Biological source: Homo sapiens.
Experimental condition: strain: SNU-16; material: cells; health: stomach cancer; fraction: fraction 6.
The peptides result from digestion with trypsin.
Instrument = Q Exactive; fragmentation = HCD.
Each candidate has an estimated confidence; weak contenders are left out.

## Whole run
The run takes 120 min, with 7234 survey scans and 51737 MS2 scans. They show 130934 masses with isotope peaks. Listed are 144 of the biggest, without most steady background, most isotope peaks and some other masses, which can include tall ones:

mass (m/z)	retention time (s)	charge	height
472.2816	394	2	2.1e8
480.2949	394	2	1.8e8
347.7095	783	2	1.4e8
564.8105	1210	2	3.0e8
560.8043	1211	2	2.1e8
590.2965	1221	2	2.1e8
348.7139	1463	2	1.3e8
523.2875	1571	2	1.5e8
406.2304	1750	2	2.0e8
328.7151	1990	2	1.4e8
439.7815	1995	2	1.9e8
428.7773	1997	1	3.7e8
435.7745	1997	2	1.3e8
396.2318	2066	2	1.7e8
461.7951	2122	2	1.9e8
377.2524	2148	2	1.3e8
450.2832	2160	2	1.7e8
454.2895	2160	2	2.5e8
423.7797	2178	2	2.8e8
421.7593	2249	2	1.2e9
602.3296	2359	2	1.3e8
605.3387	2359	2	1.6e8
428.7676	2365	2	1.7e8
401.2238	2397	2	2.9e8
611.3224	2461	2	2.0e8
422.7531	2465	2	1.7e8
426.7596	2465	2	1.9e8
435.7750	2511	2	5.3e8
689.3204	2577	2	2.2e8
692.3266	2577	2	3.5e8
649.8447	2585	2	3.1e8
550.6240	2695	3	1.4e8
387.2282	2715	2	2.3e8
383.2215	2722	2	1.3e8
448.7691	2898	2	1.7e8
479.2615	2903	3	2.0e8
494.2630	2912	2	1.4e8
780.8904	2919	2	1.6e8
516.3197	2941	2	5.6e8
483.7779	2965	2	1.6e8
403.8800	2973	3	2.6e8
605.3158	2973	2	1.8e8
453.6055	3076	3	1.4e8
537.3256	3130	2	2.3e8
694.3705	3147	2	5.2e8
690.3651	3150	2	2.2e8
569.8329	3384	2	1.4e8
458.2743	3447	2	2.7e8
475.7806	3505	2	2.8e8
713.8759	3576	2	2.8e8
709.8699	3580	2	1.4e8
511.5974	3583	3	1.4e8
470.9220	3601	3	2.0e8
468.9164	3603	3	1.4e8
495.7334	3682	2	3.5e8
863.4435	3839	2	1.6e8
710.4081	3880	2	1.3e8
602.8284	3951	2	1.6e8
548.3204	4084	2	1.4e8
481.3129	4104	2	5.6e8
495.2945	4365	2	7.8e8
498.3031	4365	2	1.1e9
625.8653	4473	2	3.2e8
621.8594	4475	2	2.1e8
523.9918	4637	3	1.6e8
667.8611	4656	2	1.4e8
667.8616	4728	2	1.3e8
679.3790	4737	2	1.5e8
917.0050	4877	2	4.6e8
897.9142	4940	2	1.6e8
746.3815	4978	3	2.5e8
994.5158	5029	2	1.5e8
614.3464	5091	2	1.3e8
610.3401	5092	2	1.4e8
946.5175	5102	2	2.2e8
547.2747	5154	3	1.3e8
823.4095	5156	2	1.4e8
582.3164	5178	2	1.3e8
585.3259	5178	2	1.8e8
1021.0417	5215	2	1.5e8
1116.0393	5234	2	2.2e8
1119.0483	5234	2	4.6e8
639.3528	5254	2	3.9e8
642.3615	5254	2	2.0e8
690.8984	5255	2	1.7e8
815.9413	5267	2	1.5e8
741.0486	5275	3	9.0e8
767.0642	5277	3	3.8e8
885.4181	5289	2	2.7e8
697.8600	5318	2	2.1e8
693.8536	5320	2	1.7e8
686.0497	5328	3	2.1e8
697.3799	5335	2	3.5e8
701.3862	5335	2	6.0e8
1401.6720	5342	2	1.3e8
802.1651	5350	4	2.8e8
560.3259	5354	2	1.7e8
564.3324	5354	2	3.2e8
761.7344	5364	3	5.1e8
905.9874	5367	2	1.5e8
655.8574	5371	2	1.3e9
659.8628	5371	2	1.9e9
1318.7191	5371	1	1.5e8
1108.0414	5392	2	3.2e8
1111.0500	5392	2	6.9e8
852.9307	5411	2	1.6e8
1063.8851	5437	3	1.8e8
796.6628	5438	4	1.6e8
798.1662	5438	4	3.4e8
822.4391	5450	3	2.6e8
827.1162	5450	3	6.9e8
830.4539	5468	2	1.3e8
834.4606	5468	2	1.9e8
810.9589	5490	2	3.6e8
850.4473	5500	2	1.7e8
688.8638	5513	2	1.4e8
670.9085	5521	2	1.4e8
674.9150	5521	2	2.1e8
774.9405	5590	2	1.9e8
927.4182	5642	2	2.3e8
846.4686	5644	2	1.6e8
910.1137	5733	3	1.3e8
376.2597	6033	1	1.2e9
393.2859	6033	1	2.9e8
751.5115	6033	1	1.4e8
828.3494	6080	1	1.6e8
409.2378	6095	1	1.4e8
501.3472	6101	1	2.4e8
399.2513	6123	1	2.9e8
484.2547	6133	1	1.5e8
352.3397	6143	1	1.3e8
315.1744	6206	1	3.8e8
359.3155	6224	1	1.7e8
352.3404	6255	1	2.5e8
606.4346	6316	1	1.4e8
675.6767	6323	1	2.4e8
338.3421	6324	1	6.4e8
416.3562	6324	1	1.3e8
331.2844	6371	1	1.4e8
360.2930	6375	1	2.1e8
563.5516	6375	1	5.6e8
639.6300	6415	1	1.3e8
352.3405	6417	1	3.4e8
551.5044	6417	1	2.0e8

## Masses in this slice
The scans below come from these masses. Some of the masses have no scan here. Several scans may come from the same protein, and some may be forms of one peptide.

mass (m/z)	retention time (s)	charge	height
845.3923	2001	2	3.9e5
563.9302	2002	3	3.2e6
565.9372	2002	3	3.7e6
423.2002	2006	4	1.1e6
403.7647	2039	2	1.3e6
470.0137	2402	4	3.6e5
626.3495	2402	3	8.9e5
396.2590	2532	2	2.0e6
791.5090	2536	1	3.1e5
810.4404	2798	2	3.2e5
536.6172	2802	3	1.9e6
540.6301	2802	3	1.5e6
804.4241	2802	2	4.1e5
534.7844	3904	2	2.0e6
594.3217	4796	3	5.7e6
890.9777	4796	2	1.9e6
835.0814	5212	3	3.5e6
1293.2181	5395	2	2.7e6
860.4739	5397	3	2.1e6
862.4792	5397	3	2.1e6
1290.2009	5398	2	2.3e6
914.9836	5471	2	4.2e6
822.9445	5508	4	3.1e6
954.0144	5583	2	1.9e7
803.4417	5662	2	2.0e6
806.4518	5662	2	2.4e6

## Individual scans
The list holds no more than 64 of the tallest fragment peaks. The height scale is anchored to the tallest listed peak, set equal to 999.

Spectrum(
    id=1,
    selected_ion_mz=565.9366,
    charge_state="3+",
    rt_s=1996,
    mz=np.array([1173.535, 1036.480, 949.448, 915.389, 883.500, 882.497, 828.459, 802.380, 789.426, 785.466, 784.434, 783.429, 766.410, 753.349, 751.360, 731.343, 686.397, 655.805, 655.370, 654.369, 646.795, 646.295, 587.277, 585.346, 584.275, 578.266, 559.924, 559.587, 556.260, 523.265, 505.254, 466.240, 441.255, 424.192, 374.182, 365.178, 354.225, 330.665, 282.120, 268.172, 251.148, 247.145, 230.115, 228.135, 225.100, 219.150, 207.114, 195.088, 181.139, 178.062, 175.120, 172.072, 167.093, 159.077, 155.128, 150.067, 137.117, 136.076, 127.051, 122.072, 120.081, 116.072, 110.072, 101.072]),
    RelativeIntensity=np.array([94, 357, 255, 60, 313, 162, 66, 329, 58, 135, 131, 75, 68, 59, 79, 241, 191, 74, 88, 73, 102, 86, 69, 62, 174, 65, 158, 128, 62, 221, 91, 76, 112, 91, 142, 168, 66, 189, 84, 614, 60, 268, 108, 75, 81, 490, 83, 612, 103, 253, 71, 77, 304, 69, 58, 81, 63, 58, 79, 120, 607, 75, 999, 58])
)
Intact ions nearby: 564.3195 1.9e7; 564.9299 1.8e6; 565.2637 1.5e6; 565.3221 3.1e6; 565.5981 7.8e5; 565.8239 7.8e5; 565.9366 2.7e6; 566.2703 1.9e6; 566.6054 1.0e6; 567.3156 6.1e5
Leading candidate: GHSAAVHSFAFSNDSR[Label:13C(6)]
Confidence: 99%
Could also be: nothing close
Source protein: Transducin beta-like protein 2 (TBL2, Q9Y4P3)
Peak labels:
- H immonium, 110.072
- F immonium, 120.081
- int. SA, 159.077
- a2, 167.093
- y1, 181.139
- b2, 195.088
- int. HS, 225.100
- int. SAA, 230.115
- y2-NH3, 251.148
- y2, 268.172
- b3, 282.120
- b7++, 330.665
- b8-H2O++, 365.178
- b8++, 374.182
- b5, 424.192
- b6-H2O, 505.254
- b6, 523.265
- y10-H2O++, 578.266
- y5, 584.275
- y10++, 587.277
- y6, 731.343
- y14++, 751.360
- y7, 802.380
- y8, 949.448
- y9, 1036.480
- y10, 1173.535

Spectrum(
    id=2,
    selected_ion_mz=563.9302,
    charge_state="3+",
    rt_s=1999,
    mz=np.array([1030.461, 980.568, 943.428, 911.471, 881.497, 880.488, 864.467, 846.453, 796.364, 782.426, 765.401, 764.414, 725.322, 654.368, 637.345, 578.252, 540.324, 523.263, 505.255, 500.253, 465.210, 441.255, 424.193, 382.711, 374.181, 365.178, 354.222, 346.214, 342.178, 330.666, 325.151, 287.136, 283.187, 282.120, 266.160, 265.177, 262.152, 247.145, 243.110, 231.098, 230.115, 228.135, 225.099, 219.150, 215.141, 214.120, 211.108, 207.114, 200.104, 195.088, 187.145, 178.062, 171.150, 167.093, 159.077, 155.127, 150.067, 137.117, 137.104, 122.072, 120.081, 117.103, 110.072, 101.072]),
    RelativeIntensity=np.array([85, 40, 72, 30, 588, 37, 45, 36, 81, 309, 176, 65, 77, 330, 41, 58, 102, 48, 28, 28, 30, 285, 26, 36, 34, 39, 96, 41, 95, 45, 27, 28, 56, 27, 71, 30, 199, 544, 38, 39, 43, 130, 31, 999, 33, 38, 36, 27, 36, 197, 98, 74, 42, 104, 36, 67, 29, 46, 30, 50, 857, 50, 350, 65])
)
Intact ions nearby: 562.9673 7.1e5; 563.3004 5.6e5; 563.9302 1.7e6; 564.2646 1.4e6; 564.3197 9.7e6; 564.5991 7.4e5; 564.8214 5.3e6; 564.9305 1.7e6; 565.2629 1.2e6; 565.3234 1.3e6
Compared with scan 1, the neutral mass is about 6.02 Da lighter. Shared peaks include scan 1's b2, b3, b5, b6, b7++ and b8++. Shifted by that mass: that scan's y2 to 262.152, y5 to 578.252, y6 to 725.322, y7 to 796.364, y8 to 943.428.
Leading candidate: GHSAAVHSFAFSNDSR
Confidence: 99%
Could also be: nothing close
Source protein: Transducin beta-like protein 2 (TBL2, Q9Y4P3)
Peak labels:
- H immonium, 110.072
- F immonium, 120.081
- a2, 167.093
- b2, 195.088
- int. SAA, 230.115
- y2, 262.152
- b3, 282.120
- b7++, 330.666
- b8-H2O++, 365.178
- b8++, 374.181
- b5, 424.193
- b6-H2O, 505.255
- b6, 523.263
- y5, 578.252
- y6, 725.322
- y7, 796.364
- y8, 943.428
- y9, 1030.461

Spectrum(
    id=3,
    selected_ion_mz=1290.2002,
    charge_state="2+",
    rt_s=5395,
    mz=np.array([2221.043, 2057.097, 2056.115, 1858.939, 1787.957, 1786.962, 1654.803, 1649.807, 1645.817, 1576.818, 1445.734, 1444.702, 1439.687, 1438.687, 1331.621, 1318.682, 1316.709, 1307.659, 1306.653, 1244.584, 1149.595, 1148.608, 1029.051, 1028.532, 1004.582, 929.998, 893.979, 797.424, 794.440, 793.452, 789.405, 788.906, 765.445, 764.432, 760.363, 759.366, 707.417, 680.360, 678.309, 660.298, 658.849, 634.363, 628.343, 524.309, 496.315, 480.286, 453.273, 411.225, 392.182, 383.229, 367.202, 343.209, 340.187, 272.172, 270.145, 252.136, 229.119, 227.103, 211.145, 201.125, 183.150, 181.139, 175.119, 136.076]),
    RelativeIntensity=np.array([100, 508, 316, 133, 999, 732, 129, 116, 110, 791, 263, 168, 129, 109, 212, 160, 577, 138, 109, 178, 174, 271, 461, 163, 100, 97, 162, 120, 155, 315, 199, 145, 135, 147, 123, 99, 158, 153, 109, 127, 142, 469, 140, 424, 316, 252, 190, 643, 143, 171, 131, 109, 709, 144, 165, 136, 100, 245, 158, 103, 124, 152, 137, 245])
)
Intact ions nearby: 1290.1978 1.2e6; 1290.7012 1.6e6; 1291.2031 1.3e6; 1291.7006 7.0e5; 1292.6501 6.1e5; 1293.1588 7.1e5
Leading candidate: LPELAPTAPLPYPAPEASGPPAVAPR
Confidence: 99%
Could also be: nothing close
Source protein: Vacuolar protein sorting-associated protein 37B (VPS37B, Q9H9H4)
Peak labels:
- Y immonium, 136.076
- y1, 175.119
- a2, 183.150
- b2, 211.145
- int. PE, 227.103
- int. GPP, 252.136
- int. APT, 270.145
- y2, 272.172
- b3, 340.187
- y3, 343.209
- int. LAPT, 383.229
- int. PELA, 411.225
- b4, 453.273
- a5, 496.315
- b5, 524.309
- y14++, 658.849
- y7, 707.417
- y8, 764.432
- y16++, 788.906
- y16++ isotope, 789.405
- b8, 793.452
- y18++, 893.979
- y21++, 1028.532
- y12, 1148.608
- y14, 1316.709
- y16, 1576.818
- y18, 1786.962
- y18 isotope, 1787.957
- y21, 2056.115

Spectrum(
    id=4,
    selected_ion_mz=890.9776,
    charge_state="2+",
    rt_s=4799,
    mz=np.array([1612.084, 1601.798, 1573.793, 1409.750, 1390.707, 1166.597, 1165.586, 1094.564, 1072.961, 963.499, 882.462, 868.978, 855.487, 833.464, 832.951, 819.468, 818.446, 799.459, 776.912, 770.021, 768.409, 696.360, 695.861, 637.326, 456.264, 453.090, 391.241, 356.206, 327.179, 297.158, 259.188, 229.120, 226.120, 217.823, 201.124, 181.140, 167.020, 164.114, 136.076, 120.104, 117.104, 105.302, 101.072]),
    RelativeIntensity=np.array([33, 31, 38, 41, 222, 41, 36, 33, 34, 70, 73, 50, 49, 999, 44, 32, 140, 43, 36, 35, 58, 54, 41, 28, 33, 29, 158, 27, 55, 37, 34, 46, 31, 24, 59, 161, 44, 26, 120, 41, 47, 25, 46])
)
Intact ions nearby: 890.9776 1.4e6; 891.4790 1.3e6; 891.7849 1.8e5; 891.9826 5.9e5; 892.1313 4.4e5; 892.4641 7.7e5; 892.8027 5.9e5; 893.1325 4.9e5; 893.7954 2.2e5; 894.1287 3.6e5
Leading candidate: DIR[Label:13C(6)]PGAAFEPTYIYR[Label:13C(6)]
Confidence: 99%
Could also be: nothing close
Source protein: Ubiquitin carboxyl-terminal hydrolase 10 (USP10, Q14694)
Peak labels:
- Y immonium, 136.076
- y1-NH3, 164.114
- y1, 181.140
- a2, 201.124
- int. PGA, 226.120
- b2, 229.120
- int. PGAA, 297.158
- y2-NH3, 327.179
- b3, 391.241
- y12++, 695.861
- y12++ isotope, 696.360
- y13-NH3++, 768.409
- y13++, 776.912
- y6, 818.446
- y14++, 833.464
- precursor-NH3++, 882.462
- b9, 963.499
- y8, 1094.564
- y9, 1165.586
- y9 isotope, 1166.597
- y12, 1390.707

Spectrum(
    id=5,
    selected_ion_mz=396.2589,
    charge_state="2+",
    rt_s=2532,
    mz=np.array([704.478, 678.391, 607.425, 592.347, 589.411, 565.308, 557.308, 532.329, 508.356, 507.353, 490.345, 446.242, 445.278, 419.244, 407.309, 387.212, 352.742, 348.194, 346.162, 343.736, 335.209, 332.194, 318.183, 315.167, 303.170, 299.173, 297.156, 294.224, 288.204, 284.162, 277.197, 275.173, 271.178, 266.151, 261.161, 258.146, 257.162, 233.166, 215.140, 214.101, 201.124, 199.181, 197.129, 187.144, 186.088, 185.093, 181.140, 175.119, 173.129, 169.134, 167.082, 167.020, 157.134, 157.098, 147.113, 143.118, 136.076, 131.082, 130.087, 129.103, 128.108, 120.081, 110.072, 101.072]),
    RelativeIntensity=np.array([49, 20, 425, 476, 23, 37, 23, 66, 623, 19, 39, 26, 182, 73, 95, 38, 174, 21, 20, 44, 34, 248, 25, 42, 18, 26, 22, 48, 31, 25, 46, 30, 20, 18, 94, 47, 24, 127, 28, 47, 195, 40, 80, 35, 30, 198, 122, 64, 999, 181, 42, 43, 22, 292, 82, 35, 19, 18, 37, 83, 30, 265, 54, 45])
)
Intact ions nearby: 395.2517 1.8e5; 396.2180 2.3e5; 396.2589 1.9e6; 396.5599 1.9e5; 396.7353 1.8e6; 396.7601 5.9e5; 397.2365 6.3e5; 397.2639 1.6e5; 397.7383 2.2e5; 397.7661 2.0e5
Leading candidate: SPVTLLR[Label:13C(6)]
Confidence: 99%
Could also be: nothing close
Source protein: Transportin-3 (TNPO3, Q9Y5L0)
Peak labels:
- a2, 157.098
- b2-H2O, 167.082
- y1, 181.140
- b2, 185.093
- b3-H2O, 266.151
- y2-NH3, 277.197
- b3, 284.162
- y2, 294.224
- y6-H2O++, 343.736
- y6++, 352.742
- y3, 407.309
- y4-H2O, 490.345
- y4, 508.356
- y5-H2O, 589.411
- y5, 607.425
- y6, 704.478

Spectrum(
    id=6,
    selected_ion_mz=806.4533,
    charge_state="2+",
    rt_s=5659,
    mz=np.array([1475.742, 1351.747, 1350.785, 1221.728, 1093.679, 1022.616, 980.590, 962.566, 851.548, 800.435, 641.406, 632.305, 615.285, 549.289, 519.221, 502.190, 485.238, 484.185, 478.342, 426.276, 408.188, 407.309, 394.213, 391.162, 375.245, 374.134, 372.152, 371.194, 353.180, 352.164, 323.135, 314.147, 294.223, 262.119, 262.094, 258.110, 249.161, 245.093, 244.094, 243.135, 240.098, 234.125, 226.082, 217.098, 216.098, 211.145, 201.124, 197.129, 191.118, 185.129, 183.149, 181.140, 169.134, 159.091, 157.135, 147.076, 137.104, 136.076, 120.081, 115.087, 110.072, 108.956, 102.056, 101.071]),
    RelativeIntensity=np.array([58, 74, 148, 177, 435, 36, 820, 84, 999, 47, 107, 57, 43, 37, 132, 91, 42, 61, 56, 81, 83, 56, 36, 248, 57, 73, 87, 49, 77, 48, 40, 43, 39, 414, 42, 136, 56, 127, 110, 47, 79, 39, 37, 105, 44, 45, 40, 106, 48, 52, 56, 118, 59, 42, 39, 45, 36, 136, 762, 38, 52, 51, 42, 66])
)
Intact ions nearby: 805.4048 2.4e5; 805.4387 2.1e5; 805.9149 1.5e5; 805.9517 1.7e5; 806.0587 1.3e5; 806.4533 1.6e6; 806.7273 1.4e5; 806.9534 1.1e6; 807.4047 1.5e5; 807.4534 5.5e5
Leading candidate: FNEQIEPIYALLR[Label:13C(6)]
Confidence: 90%
Could also be: nothing close
Source protein: General transcription factor IIE subunit 1 (GTF2E1, P29083)
Peak labels:
- Q immonium, 101.071
- E immonium, 102.056
- F immonium, 120.081
- Y immonium, 136.076
- int. AL-CO, 157.135
- y1, 181.140
- int. PI-CO, 183.149
- int. AL, 185.129
- int. PI, 211.145
- int. NE-CO, 216.098
- int. NE-H2O, 226.082
- a2, 234.125
- int. EQ-H2O, 240.098
- int. IE, 243.135
- int. NE, 244.094
- b2-NH3, 245.093
- int. EQ, 258.110
- b2, 262.119
- y2, 294.223
- int. EQI-H2O, 353.180
- int. EQI, 371.194
- int. NEQ, 372.152
- b3-NH3, 374.134
- b3, 391.162
- y3, 407.309
- y7++, 426.276
- y4, 478.342
- int. NEQI, 485.238
- b4-NH3, 502.190
- b4, 519.221
- b5-NH3, 615.285
- b5, 632.305
- y5, 641.406
- y7, 851.548
- y8, 980.590
- y9, 1093.679
- y10, 1221.728
- y11, 1350.785

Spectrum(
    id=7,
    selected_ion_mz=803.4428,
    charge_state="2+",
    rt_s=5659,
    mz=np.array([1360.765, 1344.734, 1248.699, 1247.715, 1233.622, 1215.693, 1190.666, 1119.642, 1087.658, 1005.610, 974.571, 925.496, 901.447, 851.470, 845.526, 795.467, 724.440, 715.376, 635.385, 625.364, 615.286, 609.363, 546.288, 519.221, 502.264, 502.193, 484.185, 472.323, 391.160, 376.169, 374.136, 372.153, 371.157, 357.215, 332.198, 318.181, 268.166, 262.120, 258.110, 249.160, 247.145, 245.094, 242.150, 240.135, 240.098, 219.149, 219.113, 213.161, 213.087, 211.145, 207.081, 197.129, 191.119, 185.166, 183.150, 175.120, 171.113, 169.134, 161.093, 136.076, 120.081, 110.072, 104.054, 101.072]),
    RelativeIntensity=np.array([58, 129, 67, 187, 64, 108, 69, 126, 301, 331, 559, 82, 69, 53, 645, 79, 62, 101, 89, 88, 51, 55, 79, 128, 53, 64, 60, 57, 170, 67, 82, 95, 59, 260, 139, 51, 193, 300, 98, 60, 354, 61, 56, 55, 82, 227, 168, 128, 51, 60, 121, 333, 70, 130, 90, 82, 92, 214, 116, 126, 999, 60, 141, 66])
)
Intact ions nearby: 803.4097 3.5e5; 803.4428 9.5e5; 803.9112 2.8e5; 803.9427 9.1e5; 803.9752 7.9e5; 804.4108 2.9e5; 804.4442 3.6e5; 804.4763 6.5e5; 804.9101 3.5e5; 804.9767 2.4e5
Relative to scan 6, this peptide measures about 6.02 Da lighter. Recurring here: that scan's b2, b3 and b4. Shifted by that mass: scan 6's y1 to 175.120, y4 to 472.323, y5 to 635.385, y7 to 845.526, y8 to 974.571.
Leading candidate: FNEQIEPIYALLR
Confidence: 90%
Could also be: nothing close
Source protein: General transcription factor IIE subunit 1 (GTF2E1, P29083)
Peak labels:
- Q immonium, 101.072
- F immonium, 120.081
- Y immonium, 136.076
- y1, 175.120
- int. PI-CO, 183.150
- int. PI, 211.145
- int. EQ-H2O, 240.098
- int. QI, 242.150
- b2-NH3, 245.094
- int. EQ, 258.110
- b2, 262.120
- int. NEQ, 372.153
- b3-NH3, 374.136
- b3, 391.160
- y4, 472.323
- b4-NH3, 502.193
- b4, 519.221
- b5-NH3, 615.286
- y5, 635.385
- y7, 845.526
- y8, 974.571
- y9, 1087.658
- y10, 1215.693
- y11, 1344.734

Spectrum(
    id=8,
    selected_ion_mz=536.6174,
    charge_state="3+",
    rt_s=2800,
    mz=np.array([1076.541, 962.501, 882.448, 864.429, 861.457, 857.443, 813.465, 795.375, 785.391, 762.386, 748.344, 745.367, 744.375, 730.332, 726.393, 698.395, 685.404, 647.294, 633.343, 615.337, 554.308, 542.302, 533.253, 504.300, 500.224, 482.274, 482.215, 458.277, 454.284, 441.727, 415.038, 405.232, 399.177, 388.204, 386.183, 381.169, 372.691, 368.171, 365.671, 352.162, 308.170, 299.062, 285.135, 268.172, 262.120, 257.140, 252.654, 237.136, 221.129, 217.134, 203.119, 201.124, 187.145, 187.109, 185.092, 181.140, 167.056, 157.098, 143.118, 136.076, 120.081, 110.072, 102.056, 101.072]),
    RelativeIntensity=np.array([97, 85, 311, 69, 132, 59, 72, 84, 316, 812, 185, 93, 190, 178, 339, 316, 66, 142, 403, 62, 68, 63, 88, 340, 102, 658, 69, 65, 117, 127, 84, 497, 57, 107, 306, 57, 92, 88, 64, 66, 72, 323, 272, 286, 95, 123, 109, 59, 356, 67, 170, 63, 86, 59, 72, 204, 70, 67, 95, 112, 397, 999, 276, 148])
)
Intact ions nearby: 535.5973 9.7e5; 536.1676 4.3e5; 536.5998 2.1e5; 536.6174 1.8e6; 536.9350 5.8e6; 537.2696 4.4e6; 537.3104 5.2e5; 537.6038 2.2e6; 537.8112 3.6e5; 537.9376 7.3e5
Leading candidate: REPVPFPSGSAGPGPR
Confidence: 90%
Could also be: nothing close
Source protein: Methyl-CpG-binding domain protein 2 (MBD2, Q9UBB5)
Peak labels:
- E immonium, 102.056
- F immonium, 120.081
- y10++, 441.727
- b4, 482.274
- y6, 554.308
- b6, 726.393
- y9, 785.391
- y10-H2O, 864.429
- y10, 882.448

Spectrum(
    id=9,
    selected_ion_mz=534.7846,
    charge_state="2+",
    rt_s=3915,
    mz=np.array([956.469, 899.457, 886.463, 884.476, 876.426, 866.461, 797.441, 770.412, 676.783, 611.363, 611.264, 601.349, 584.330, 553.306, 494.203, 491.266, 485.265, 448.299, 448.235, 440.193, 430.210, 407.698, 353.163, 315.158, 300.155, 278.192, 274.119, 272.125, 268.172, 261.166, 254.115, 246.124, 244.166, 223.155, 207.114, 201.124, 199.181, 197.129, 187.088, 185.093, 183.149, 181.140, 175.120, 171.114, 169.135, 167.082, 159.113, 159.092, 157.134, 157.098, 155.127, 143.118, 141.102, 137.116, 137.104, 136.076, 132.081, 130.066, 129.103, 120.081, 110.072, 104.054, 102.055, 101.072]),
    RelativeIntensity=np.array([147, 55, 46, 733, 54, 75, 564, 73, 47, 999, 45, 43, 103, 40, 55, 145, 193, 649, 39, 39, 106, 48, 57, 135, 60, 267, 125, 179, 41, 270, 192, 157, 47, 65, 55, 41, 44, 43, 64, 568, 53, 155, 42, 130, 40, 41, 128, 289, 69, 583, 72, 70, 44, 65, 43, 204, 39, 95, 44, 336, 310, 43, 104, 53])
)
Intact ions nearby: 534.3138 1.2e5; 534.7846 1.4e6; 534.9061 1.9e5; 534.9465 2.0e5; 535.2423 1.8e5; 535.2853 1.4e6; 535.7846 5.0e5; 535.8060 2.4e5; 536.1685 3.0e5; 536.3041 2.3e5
Leading candidate: SPSWYGIPR[Label:13C(6)]
Confidence: 99%
Could also be: nothing close
Source protein: General transcription factor II-I (GTF2I, P78347)
Peak labels:
- Y immonium, 136.076
- int. GI-CO, 143.118
- a2, 157.098
- W immonium, 159.092
- b2-H2O, 167.082
- int. GI, 171.114
- y1, 181.140
- b2, 185.093
- int. SW-CO, 246.124
- b3-H2O, 254.115
- y2-NH3, 261.166
- b3, 272.125
- int. SW, 274.119
- y2, 278.192
- b4-H2O, 440.193
- y4, 448.299
- y8++, 491.266
- int. SWYG, 494.203
- y5, 611.363
- y6, 797.441
- y7-H2O, 866.461
- y7, 884.476

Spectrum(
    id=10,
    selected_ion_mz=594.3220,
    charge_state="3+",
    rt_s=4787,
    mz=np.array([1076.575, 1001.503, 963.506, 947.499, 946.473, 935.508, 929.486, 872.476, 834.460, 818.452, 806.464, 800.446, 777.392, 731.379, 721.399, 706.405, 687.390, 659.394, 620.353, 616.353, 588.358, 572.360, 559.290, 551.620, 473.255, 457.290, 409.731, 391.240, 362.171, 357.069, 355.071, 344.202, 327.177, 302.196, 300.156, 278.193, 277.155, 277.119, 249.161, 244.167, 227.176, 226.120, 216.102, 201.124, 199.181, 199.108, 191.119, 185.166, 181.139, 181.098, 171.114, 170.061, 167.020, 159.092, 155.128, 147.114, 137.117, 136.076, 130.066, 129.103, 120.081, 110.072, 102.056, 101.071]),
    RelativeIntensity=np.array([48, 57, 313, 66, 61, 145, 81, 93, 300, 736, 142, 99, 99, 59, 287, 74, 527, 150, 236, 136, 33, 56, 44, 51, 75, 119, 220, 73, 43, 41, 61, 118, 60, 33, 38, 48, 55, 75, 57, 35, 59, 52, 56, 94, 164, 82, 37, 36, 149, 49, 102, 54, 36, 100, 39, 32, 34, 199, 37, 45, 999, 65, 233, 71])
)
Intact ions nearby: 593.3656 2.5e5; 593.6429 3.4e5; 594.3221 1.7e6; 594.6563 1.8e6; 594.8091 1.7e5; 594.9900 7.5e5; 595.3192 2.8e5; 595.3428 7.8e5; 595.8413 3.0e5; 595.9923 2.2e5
The same neutral mass as scan 4, in a different charge state and at about the same time. Recurring here: that scan's b3, b9, y1 and y6.
Leading candidate: DIR[Label:13C(6)]PGAAFEPTYIYR[Label:13C(6)]
Confidence: 99%
Could also be: nothing close
Source protein: Ubiquitin carboxyl-terminal hydrolase 10 (USP10, Q14694)
Peak labels:
- E immonium, 102.056
- F immonium, 120.081
- Y immonium, 136.076
- int. PT-CO, 171.114
- int. PT-H2O, 181.098
- y1, 181.139
- int. PT, 199.108
- a2, 201.124
- int. PGA, 226.120
- int. YI-CO, 249.161
- int. FE, 277.119
- int. YI, 277.155
- y2-NH3, 327.177
- y2, 344.202
- int. PTY, 362.171
- b3, 391.240
- y6++, 409.731
- y3, 457.290
- b9-H2O++, 473.255
- a6, 588.358
- b6, 616.353
- y4, 620.353
- a7, 659.394
- b7, 687.390
- y5, 721.399
- y6-H2O, 800.446
- a8, 806.464
- y6, 818.452
- b8, 834.460
- y7-H2O, 929.486
- a9, 935.508
- b9-NH3, 946.473
- y7, 947.499
- b9, 963.506

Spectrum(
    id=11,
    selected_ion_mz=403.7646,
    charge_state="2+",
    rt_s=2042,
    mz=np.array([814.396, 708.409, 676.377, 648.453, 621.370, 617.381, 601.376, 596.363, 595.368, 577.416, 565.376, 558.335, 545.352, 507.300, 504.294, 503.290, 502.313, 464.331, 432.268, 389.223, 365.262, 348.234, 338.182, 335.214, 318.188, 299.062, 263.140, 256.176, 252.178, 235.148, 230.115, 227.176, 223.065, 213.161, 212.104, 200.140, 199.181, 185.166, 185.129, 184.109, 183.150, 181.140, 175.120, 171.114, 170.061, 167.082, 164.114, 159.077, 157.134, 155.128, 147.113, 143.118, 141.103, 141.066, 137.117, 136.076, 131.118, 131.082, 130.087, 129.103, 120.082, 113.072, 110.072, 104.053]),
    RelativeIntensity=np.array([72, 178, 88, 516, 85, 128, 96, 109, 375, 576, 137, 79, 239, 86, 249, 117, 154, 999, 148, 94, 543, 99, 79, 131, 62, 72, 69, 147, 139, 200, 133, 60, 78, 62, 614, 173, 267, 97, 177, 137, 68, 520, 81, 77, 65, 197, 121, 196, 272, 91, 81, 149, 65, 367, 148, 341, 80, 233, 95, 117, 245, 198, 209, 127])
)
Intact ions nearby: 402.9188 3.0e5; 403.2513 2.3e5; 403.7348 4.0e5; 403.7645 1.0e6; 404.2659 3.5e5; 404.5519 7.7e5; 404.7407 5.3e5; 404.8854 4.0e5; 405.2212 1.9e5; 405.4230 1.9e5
Leading candidate: GTALVLAR[Label:13C(6)]
Confidence: 99%
Could also be: nothing close
Source protein: Transportin-3 (TNPO3, Q9Y5L0)
Peak labels:
- a2, 131.082
- b2-H2O, 141.066
- int. AL-CO, 157.134
- b2, 159.077
- y1-NH3, 164.114
- y1, 181.140
- int. AL, 185.129
- int. LV-CO, 185.166
- b3-H2O, 212.104
- int. LV, 213.161
- b3, 230.115
- y2-NH3, 235.148
- y2, 252.178
- y3-NH3, 348.234
- y3, 365.262
- y4, 464.331
- y5, 577.416
- y6, 648.453

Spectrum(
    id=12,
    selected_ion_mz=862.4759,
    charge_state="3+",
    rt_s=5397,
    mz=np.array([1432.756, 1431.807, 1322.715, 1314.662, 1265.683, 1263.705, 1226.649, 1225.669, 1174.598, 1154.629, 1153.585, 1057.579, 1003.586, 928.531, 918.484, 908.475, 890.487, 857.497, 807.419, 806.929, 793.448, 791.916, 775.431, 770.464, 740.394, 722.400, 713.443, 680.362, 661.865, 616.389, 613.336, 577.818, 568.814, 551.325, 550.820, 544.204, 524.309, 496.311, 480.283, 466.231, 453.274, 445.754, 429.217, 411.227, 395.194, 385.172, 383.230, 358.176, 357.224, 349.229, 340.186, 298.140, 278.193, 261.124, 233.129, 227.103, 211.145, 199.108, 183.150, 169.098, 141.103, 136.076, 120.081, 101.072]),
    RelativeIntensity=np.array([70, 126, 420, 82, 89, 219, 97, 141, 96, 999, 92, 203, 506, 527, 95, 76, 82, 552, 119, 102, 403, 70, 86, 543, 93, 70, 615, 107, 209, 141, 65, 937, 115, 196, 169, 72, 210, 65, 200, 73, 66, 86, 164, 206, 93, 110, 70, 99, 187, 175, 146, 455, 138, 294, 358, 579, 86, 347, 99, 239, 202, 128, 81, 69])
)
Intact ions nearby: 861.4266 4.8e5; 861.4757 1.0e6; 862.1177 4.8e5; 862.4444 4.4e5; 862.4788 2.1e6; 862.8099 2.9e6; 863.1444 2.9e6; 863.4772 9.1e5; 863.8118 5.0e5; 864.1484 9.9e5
Compared with scan 3, this peptide measures about 6.02 Da heavier. Recurring here: that scan's b2, b3, b4, b5 and b8. Shifted by that mass: that scan's y2 to 278.193, y3 to 349.229, y7 to 713.443, y8 to 770.464, y12 to 1154.629.
Leading candidate: LPELAPTAPLPYPAPEASGPPAVAPR[Label:13C(6)]
Confidence: 98%
Could also be: nothing close
Source protein: Vacuolar protein sorting-associated protein 37B (VPS37B, Q9H9H4)
Peak labels:
- Y immonium, 136.076
- int. AP-CO, 141.103
- int. AP, 169.098
- a2, 183.150
- int. PT, 199.108
- b2, 211.145
- int. PE, 227.103
- int. PY-CO, 233.129
- int. PY, 261.124
- y2, 278.193
- int. APE, 298.140
- b3, 340.186
- y3, 349.229
- y7++, 357.224
- int. PYP, 358.176
- int. LAPT, 383.230
- int. PEAS, 385.172
- int. PAPE, 395.194
- int. PELA, 411.227
- int. PYPA, 429.217
- b4, 453.274
- int. PAPEA, 466.231
- int. PTAPL, 480.283
- a5, 496.311
- b5, 524.309
- y12-H2O++, 568.814
- y12++, 577.818
- y13++, 613.336
- y6, 616.389
- y14++, 661.865
- y7, 713.443
- y8, 770.464
- b8-H2O, 775.431
- y16++, 791.916
- b8, 793.448
- y9, 857.497
- y10, 928.531
- b10, 1003.586
- y11, 1057.579
- y12, 1154.629
- y13, 1225.669
- b12, 1263.705
- y14, 1322.715
- b14, 1431.807

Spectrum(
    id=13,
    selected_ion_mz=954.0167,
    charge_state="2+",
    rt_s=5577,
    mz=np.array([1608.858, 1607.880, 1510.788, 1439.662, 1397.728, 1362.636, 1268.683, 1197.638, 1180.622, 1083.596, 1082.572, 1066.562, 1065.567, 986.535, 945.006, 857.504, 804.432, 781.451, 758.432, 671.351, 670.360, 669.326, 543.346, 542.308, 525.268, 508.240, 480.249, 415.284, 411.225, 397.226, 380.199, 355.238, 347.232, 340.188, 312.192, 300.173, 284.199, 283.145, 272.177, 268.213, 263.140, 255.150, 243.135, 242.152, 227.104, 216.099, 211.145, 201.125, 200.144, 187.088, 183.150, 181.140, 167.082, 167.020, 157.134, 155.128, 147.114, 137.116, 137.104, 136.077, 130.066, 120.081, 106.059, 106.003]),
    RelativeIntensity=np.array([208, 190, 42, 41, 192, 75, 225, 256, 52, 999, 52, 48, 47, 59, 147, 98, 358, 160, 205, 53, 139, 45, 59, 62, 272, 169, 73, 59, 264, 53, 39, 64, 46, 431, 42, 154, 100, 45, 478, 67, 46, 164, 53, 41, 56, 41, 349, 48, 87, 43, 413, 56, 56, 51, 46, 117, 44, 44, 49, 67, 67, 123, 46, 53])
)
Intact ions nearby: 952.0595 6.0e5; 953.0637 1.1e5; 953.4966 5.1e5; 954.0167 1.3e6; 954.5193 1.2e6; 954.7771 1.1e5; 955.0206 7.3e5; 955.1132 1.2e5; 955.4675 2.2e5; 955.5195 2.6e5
Leading candidate: WLPLEANPEVTNQFLK[Label:13C(6)15N(2)]
Confidence: 99%
Could also be: nothing close
Source protein: Ubiquitin carboxyl-terminal hydrolase isozyme L3 (UCHL3, P15374)
Peak labels:
- F immonium, 120.081
- y1-H2O, 137.116
- y1, 155.128
- int. LP-CO, 183.150
- int. VT, 201.125
- int. LP, 211.145
- int. TN, 216.099
- int. PE, 227.104
- int. LE, 243.135
- y2, 268.213
- a2, 272.177
- b2, 300.173
- int. PLE, 340.188
- b3, 397.226
- int. PLEA, 411.225
- y3, 415.284
- int. PLEAN, 525.268
- y9++, 542.308
- y4, 543.346
- int. PEVTNQ, 669.326
- y6, 758.432
- y14++, 804.432
- y7, 857.504
- precursor-H2O++, 945.006
- y8, 986.535
- y9-H2O, 1065.567
- y9-NH3, 1066.562
- y9, 1083.596
- y10-NH3, 1180.622
- y10, 1197.638
- y11, 1268.683
- y12, 1397.728
- y13, 1510.788
- y14, 1607.880

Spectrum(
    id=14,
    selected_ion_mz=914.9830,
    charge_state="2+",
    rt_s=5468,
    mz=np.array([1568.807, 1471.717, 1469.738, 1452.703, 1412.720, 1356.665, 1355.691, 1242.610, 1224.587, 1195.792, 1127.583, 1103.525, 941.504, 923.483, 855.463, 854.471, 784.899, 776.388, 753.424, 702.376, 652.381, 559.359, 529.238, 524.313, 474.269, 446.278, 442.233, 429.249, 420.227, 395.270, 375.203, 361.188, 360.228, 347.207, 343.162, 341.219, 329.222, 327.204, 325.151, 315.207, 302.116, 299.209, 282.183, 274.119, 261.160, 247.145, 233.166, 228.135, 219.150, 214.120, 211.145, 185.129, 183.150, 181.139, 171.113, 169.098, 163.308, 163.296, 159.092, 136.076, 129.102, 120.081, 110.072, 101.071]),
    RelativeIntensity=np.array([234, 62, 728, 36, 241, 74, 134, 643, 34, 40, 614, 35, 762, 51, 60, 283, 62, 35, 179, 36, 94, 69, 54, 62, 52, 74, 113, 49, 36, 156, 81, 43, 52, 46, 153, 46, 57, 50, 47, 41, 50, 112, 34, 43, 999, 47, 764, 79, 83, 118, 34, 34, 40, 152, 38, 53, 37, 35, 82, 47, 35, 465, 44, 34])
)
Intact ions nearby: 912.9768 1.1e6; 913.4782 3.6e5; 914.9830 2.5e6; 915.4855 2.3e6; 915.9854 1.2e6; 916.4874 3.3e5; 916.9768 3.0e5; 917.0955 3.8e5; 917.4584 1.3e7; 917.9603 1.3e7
Leading candidate: LFVGGLDWSTTQETLR[Label:13C(6)]
Confidence: 99%
Could also be: nothing close
Source protein: DAZ-associated protein 1 (DAZAP1, Q96EP5)
Peak labels:
- Q immonium, 101.071
- F immonium, 120.081
- W immonium, 159.092
- int. GL, 171.113
- y1, 181.139
- int. VGG, 214.120
- int. FV-CO, 219.150
- int. GGL, 228.135
- a2, 233.166
- int. FV, 247.145
- b2, 261.160
- int. WS, 274.119
- int. DW, 302.116
- int. VGGL, 327.204
- int. GGLD, 343.162
- b3, 360.228
- int. FVGG, 361.188
- y3, 395.270
- a5, 446.278
- b5, 474.269
- y4, 524.313
- y5, 652.381
- b7, 702.376
- y6, 753.424
- y14-NH3++, 776.388
- y14++, 784.899
- y7, 854.471
- y8-H2O, 923.483
- y8, 941.504
- y9, 1127.583
- y10-H2O, 1224.587
- y10, 1242.610
- y11, 1355.691
- y12, 1412.720
- y13-NH3, 1452.703
- y13, 1469.738
- y14, 1568.807

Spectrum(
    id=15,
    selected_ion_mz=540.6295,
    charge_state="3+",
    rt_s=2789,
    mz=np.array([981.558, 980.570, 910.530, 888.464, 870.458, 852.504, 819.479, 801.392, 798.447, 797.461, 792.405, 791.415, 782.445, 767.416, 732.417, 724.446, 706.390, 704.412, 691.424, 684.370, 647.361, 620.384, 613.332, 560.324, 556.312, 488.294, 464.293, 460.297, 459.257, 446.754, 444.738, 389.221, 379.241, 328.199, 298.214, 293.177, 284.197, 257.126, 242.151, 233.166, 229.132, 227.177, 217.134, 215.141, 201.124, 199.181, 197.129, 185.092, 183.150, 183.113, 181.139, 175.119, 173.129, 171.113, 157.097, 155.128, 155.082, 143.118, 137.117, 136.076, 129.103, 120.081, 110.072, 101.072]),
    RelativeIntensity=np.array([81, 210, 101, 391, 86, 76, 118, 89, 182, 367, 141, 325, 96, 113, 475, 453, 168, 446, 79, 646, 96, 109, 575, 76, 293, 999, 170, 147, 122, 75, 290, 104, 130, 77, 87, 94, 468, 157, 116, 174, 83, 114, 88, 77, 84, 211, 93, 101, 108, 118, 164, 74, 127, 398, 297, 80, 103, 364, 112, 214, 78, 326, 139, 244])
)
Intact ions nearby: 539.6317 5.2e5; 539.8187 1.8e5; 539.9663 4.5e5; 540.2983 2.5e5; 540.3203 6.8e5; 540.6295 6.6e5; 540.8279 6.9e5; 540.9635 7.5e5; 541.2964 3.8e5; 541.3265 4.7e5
Leading candidate: R[Label:13C(6)]EPVPFPSGSAGPGPR[Label:13C(6)]
Confidence: 99%
Could also be: nothing close
Source protein: Methyl-CpG-binding domain protein 2 (MBD2, Q9UBB5)
Peak labels:
- F immonium, 120.081
- y1, 181.139
- b5++, 293.177
- b3, 389.221
- y10++, 444.738
- a4, 460.297
- b4, 488.294
- y6, 560.324
- y7, 647.361
- b6, 732.417
- y9, 791.415
- y10-H2O, 870.458
- y10, 888.464

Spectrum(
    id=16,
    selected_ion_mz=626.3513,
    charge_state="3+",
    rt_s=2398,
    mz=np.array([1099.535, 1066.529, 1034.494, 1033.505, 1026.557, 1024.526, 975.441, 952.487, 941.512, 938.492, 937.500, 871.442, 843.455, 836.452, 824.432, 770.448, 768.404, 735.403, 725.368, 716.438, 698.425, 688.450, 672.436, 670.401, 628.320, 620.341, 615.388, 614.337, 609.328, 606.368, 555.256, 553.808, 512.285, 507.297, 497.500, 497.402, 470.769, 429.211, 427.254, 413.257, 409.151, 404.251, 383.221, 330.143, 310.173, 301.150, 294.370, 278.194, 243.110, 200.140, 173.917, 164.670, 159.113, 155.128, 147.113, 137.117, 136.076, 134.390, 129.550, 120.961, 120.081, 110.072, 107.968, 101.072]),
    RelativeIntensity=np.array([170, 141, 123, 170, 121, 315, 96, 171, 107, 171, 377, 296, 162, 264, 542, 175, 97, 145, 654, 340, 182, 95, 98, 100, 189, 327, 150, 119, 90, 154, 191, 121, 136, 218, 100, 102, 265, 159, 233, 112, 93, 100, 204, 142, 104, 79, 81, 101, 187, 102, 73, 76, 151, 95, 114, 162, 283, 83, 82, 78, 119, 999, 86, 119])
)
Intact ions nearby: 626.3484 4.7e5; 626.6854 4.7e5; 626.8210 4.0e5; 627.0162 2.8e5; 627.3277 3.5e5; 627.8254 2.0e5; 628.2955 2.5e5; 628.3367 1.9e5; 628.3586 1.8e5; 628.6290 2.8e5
Leading candidate: R[Label:13C(6)]PELLTHSTTEVTQPR[Label:13C(6)]
Confidence: 99%
Could also be: nothing close
Source protein: General transcription factor II-I (GTF2I, P78347)
Peak labels:
- Q immonium, 101.072
- H immonium, 110.072
- y2, 278.194
- b7++, 427.254
- b8++, 470.769
- y4, 507.297
- b9-H2O++, 512.285
- y5, 606.368
- b5, 615.388
- precursor-H2O+++, 620.341
- b6-H2O, 698.425
- b6, 716.438
- y6, 735.403
- y7, 836.452
- y8, 937.500
- y9, 1024.526

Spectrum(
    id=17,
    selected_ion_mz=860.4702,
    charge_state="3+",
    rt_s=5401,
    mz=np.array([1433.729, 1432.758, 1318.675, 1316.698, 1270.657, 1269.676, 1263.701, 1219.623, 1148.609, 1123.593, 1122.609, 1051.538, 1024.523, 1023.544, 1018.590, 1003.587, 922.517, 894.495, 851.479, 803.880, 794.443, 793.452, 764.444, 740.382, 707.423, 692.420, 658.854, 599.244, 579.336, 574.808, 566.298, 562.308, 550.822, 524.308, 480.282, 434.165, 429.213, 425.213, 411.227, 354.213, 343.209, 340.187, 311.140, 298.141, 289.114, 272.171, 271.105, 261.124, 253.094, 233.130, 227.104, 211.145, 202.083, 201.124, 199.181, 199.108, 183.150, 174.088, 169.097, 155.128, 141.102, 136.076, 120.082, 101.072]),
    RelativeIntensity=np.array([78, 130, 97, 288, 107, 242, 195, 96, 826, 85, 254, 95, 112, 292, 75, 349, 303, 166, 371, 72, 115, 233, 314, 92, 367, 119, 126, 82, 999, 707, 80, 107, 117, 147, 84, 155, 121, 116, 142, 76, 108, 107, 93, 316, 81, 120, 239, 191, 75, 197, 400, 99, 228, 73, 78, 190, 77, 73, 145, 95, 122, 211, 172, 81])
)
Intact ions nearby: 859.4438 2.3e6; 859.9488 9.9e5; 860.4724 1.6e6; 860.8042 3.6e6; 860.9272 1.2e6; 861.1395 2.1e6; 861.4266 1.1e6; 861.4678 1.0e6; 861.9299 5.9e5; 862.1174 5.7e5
The same neutral mass as scan 3, at another charge and at about the same time. The peaks in common include scan 3's b8, y2, y3, y7, y8, y12, y14 and y14++.
Leading candidate: LPELAPTAPLPYPAPEASGPPAVAPR
Confidence: 98%
Could also be: nothing close
Source protein: Vacuolar protein sorting-associated protein 37B (VPS37B, Q9H9H4)
Peak labels:
- Y immonium, 136.076
- int. AP-CO, 141.102
- int. AP, 169.097
- a2, 183.150
- int. PT, 199.108
- b2, 211.145
- int. PE, 227.104
- int. PY-CO, 233.130
- int. PY, 261.124
- y2, 272.171
- int. APE, 298.141
- b3, 340.187
- y3, 343.209
- y7++, 354.213
- int. PELA, 411.227
- int. PYPA, 429.213
- int. PTAPL, 480.282
- b5, 524.308
- y12-NH3++, 566.298
- y12++, 574.808
- y14++, 658.854
- y7, 707.423
- y15++, 740.382
- y8, 764.444
- b8, 793.452
- y9, 851.479
- y10, 922.517
- b10, 1003.587
- y12, 1148.609
- b12, 1263.701
- y14, 1316.698

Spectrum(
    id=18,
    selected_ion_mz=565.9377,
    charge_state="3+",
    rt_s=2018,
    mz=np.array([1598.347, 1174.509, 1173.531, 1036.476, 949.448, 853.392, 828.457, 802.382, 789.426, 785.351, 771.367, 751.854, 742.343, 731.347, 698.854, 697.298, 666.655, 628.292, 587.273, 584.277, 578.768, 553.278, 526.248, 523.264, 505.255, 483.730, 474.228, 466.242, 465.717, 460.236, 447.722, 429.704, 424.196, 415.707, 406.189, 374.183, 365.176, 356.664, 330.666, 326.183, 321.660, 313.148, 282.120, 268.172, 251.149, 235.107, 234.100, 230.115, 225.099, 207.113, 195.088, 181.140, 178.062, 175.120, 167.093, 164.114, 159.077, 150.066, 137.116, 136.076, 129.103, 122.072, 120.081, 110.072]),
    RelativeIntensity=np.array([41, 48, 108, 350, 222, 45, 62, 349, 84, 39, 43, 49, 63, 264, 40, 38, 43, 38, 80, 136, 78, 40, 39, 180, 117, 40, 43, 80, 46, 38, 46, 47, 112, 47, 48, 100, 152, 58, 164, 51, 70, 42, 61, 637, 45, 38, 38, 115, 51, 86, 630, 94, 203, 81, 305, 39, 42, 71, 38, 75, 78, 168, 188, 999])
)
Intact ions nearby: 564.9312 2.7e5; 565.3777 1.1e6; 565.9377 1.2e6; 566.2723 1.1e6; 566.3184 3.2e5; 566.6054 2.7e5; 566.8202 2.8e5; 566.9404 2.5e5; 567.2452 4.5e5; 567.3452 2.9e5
The same precursor as scan 1 and at about the same time. Recurring here: that scan's y2, y5, y6, y7, y8, y9, y10 and y10++.
Leading candidate: GHSAAVHSFAFSNDSR[Label:13C(6)]
Confidence: 99%
Could also be: nothing close
Source protein: Transducin beta-like protein 2 (TBL2, Q9Y4P3)
Peak labels:
- H immonium, 110.072
- F immonium, 120.081
- int. SA, 159.077
- y1-NH3, 164.114
- a2, 167.093
- y1, 181.140
- b2, 195.088
- int. SF-CO, 207.113
- int. HS, 225.099
- int. SAA, 230.115
- int. SF, 235.107
- y2-NH3, 251.149
- y2, 268.172
- b3, 282.120
- b7-H2O++, 321.660
- b7++, 330.666
- b8-H2O++, 365.176
- b8++, 374.183
- b5-H2O, 406.189
- b5, 424.196
- b9++, 447.722
- b10-H2O++, 474.228
- b6-H2O, 505.255
- b6, 523.264
- y10-NH3++, 578.768
- y5, 584.277
- y10++, 587.273
- y11-NH3++, 628.292
- y6, 731.347
- y7-NH3, 785.351
- y7, 802.382
- y8, 949.448
- y9, 1036.476
- y10, 1173.531

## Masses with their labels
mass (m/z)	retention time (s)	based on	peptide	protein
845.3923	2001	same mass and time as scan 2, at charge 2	GHSAAVHSFAFSNDSR	TBL2
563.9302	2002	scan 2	GHSAAVHSFAFSNDSR	TBL2
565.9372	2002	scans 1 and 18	GHSAAVHSFAFSNDSR[Label:13C(6)]	TBL2
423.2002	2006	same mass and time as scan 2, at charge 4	GHSAAVHSFAFSNDSR	TBL2
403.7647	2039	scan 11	GTALVLAR[Label:13C(6)]	TNPO3
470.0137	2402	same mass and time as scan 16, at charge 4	R[Label:13C(6)]PELLTHSTTEVTQPR[Label:13C(6)]	GTF2I
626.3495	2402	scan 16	R[Label:13C(6)]PELLTHSTTEVTQPR[Label:13C(6)]	GTF2I
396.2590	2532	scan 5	SPVTLLR[Label:13C(6)]	TNPO3
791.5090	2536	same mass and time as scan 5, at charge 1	SPVTLLR[Label:13C(6)]	TNPO3
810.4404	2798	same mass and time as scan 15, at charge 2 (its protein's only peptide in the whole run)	R[Label:13C(6)]EPVPFPSGSAGPGPR[Label:13C(6)]	MBD2 (rests on one peptide)
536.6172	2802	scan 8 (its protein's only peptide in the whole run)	REPVPFPSGSAGPGPR	MBD2 (rests on one peptide)
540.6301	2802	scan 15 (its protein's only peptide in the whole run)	R[Label:13C(6)]EPVPFPSGSAGPGPR[Label:13C(6)]	MBD2 (rests on one peptide)
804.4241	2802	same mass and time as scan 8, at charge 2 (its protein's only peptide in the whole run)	REPVPFPSGSAGPGPR	MBD2 (rests on one peptide)
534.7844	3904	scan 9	SPSWYGIPR[Label:13C(6)]	GTF2I
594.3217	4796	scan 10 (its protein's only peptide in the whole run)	DIR[Label:13C(6)]PGAAFEPTYIYR[Label:13C(6)]	USP10 (rests on one peptide)
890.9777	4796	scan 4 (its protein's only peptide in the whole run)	DIR[Label:13C(6)]PGAAFEPTYIYR[Label:13C(6)]	USP10 (rests on one peptide)
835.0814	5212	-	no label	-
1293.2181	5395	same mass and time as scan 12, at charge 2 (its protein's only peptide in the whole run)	LPELAPTAPLPYPAPEASGPPAVAPR[Label:13C(6)]	VPS37B (rests on one peptide)
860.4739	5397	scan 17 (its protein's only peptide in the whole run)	LPELAPTAPLPYPAPEASGPPAVAPR	VPS37B (rests on one peptide)
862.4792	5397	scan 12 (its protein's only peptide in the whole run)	LPELAPTAPLPYPAPEASGPPAVAPR[Label:13C(6)]	VPS37B (rests on one peptide)
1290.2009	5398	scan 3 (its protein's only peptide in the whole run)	LPELAPTAPLPYPAPEASGPPAVAPR	VPS37B (rests on one peptide)
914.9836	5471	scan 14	LFVGGLDWSTTQETLR[Label:13C(6)]	DAZAP1
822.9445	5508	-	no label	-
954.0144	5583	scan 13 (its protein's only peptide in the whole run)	WLPLEANPEVTNQFLK[Label:13C(6)15N(2)]	UCHL3 (rests on one peptide)
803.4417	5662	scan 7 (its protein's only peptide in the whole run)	FNEQIEPIYALLR	GTF2E1 (rests on one peptide)
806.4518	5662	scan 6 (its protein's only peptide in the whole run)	FNEQIEPIYALLR[Label:13C(6)]	GTF2E1 (rests on one peptide)

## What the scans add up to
- Scans 5 and 11: 2 peptides of Transportin-3 (TNPO3, Q9Y5L0). These scans cover residues 564-571 and 763-769 of its 923 residues.
- Scans 9 and 16: 2 peptides of General transcription factor II-I (GTF2I, P78347). These scans cover residues 515-523 and 540-555 of its 998 residues.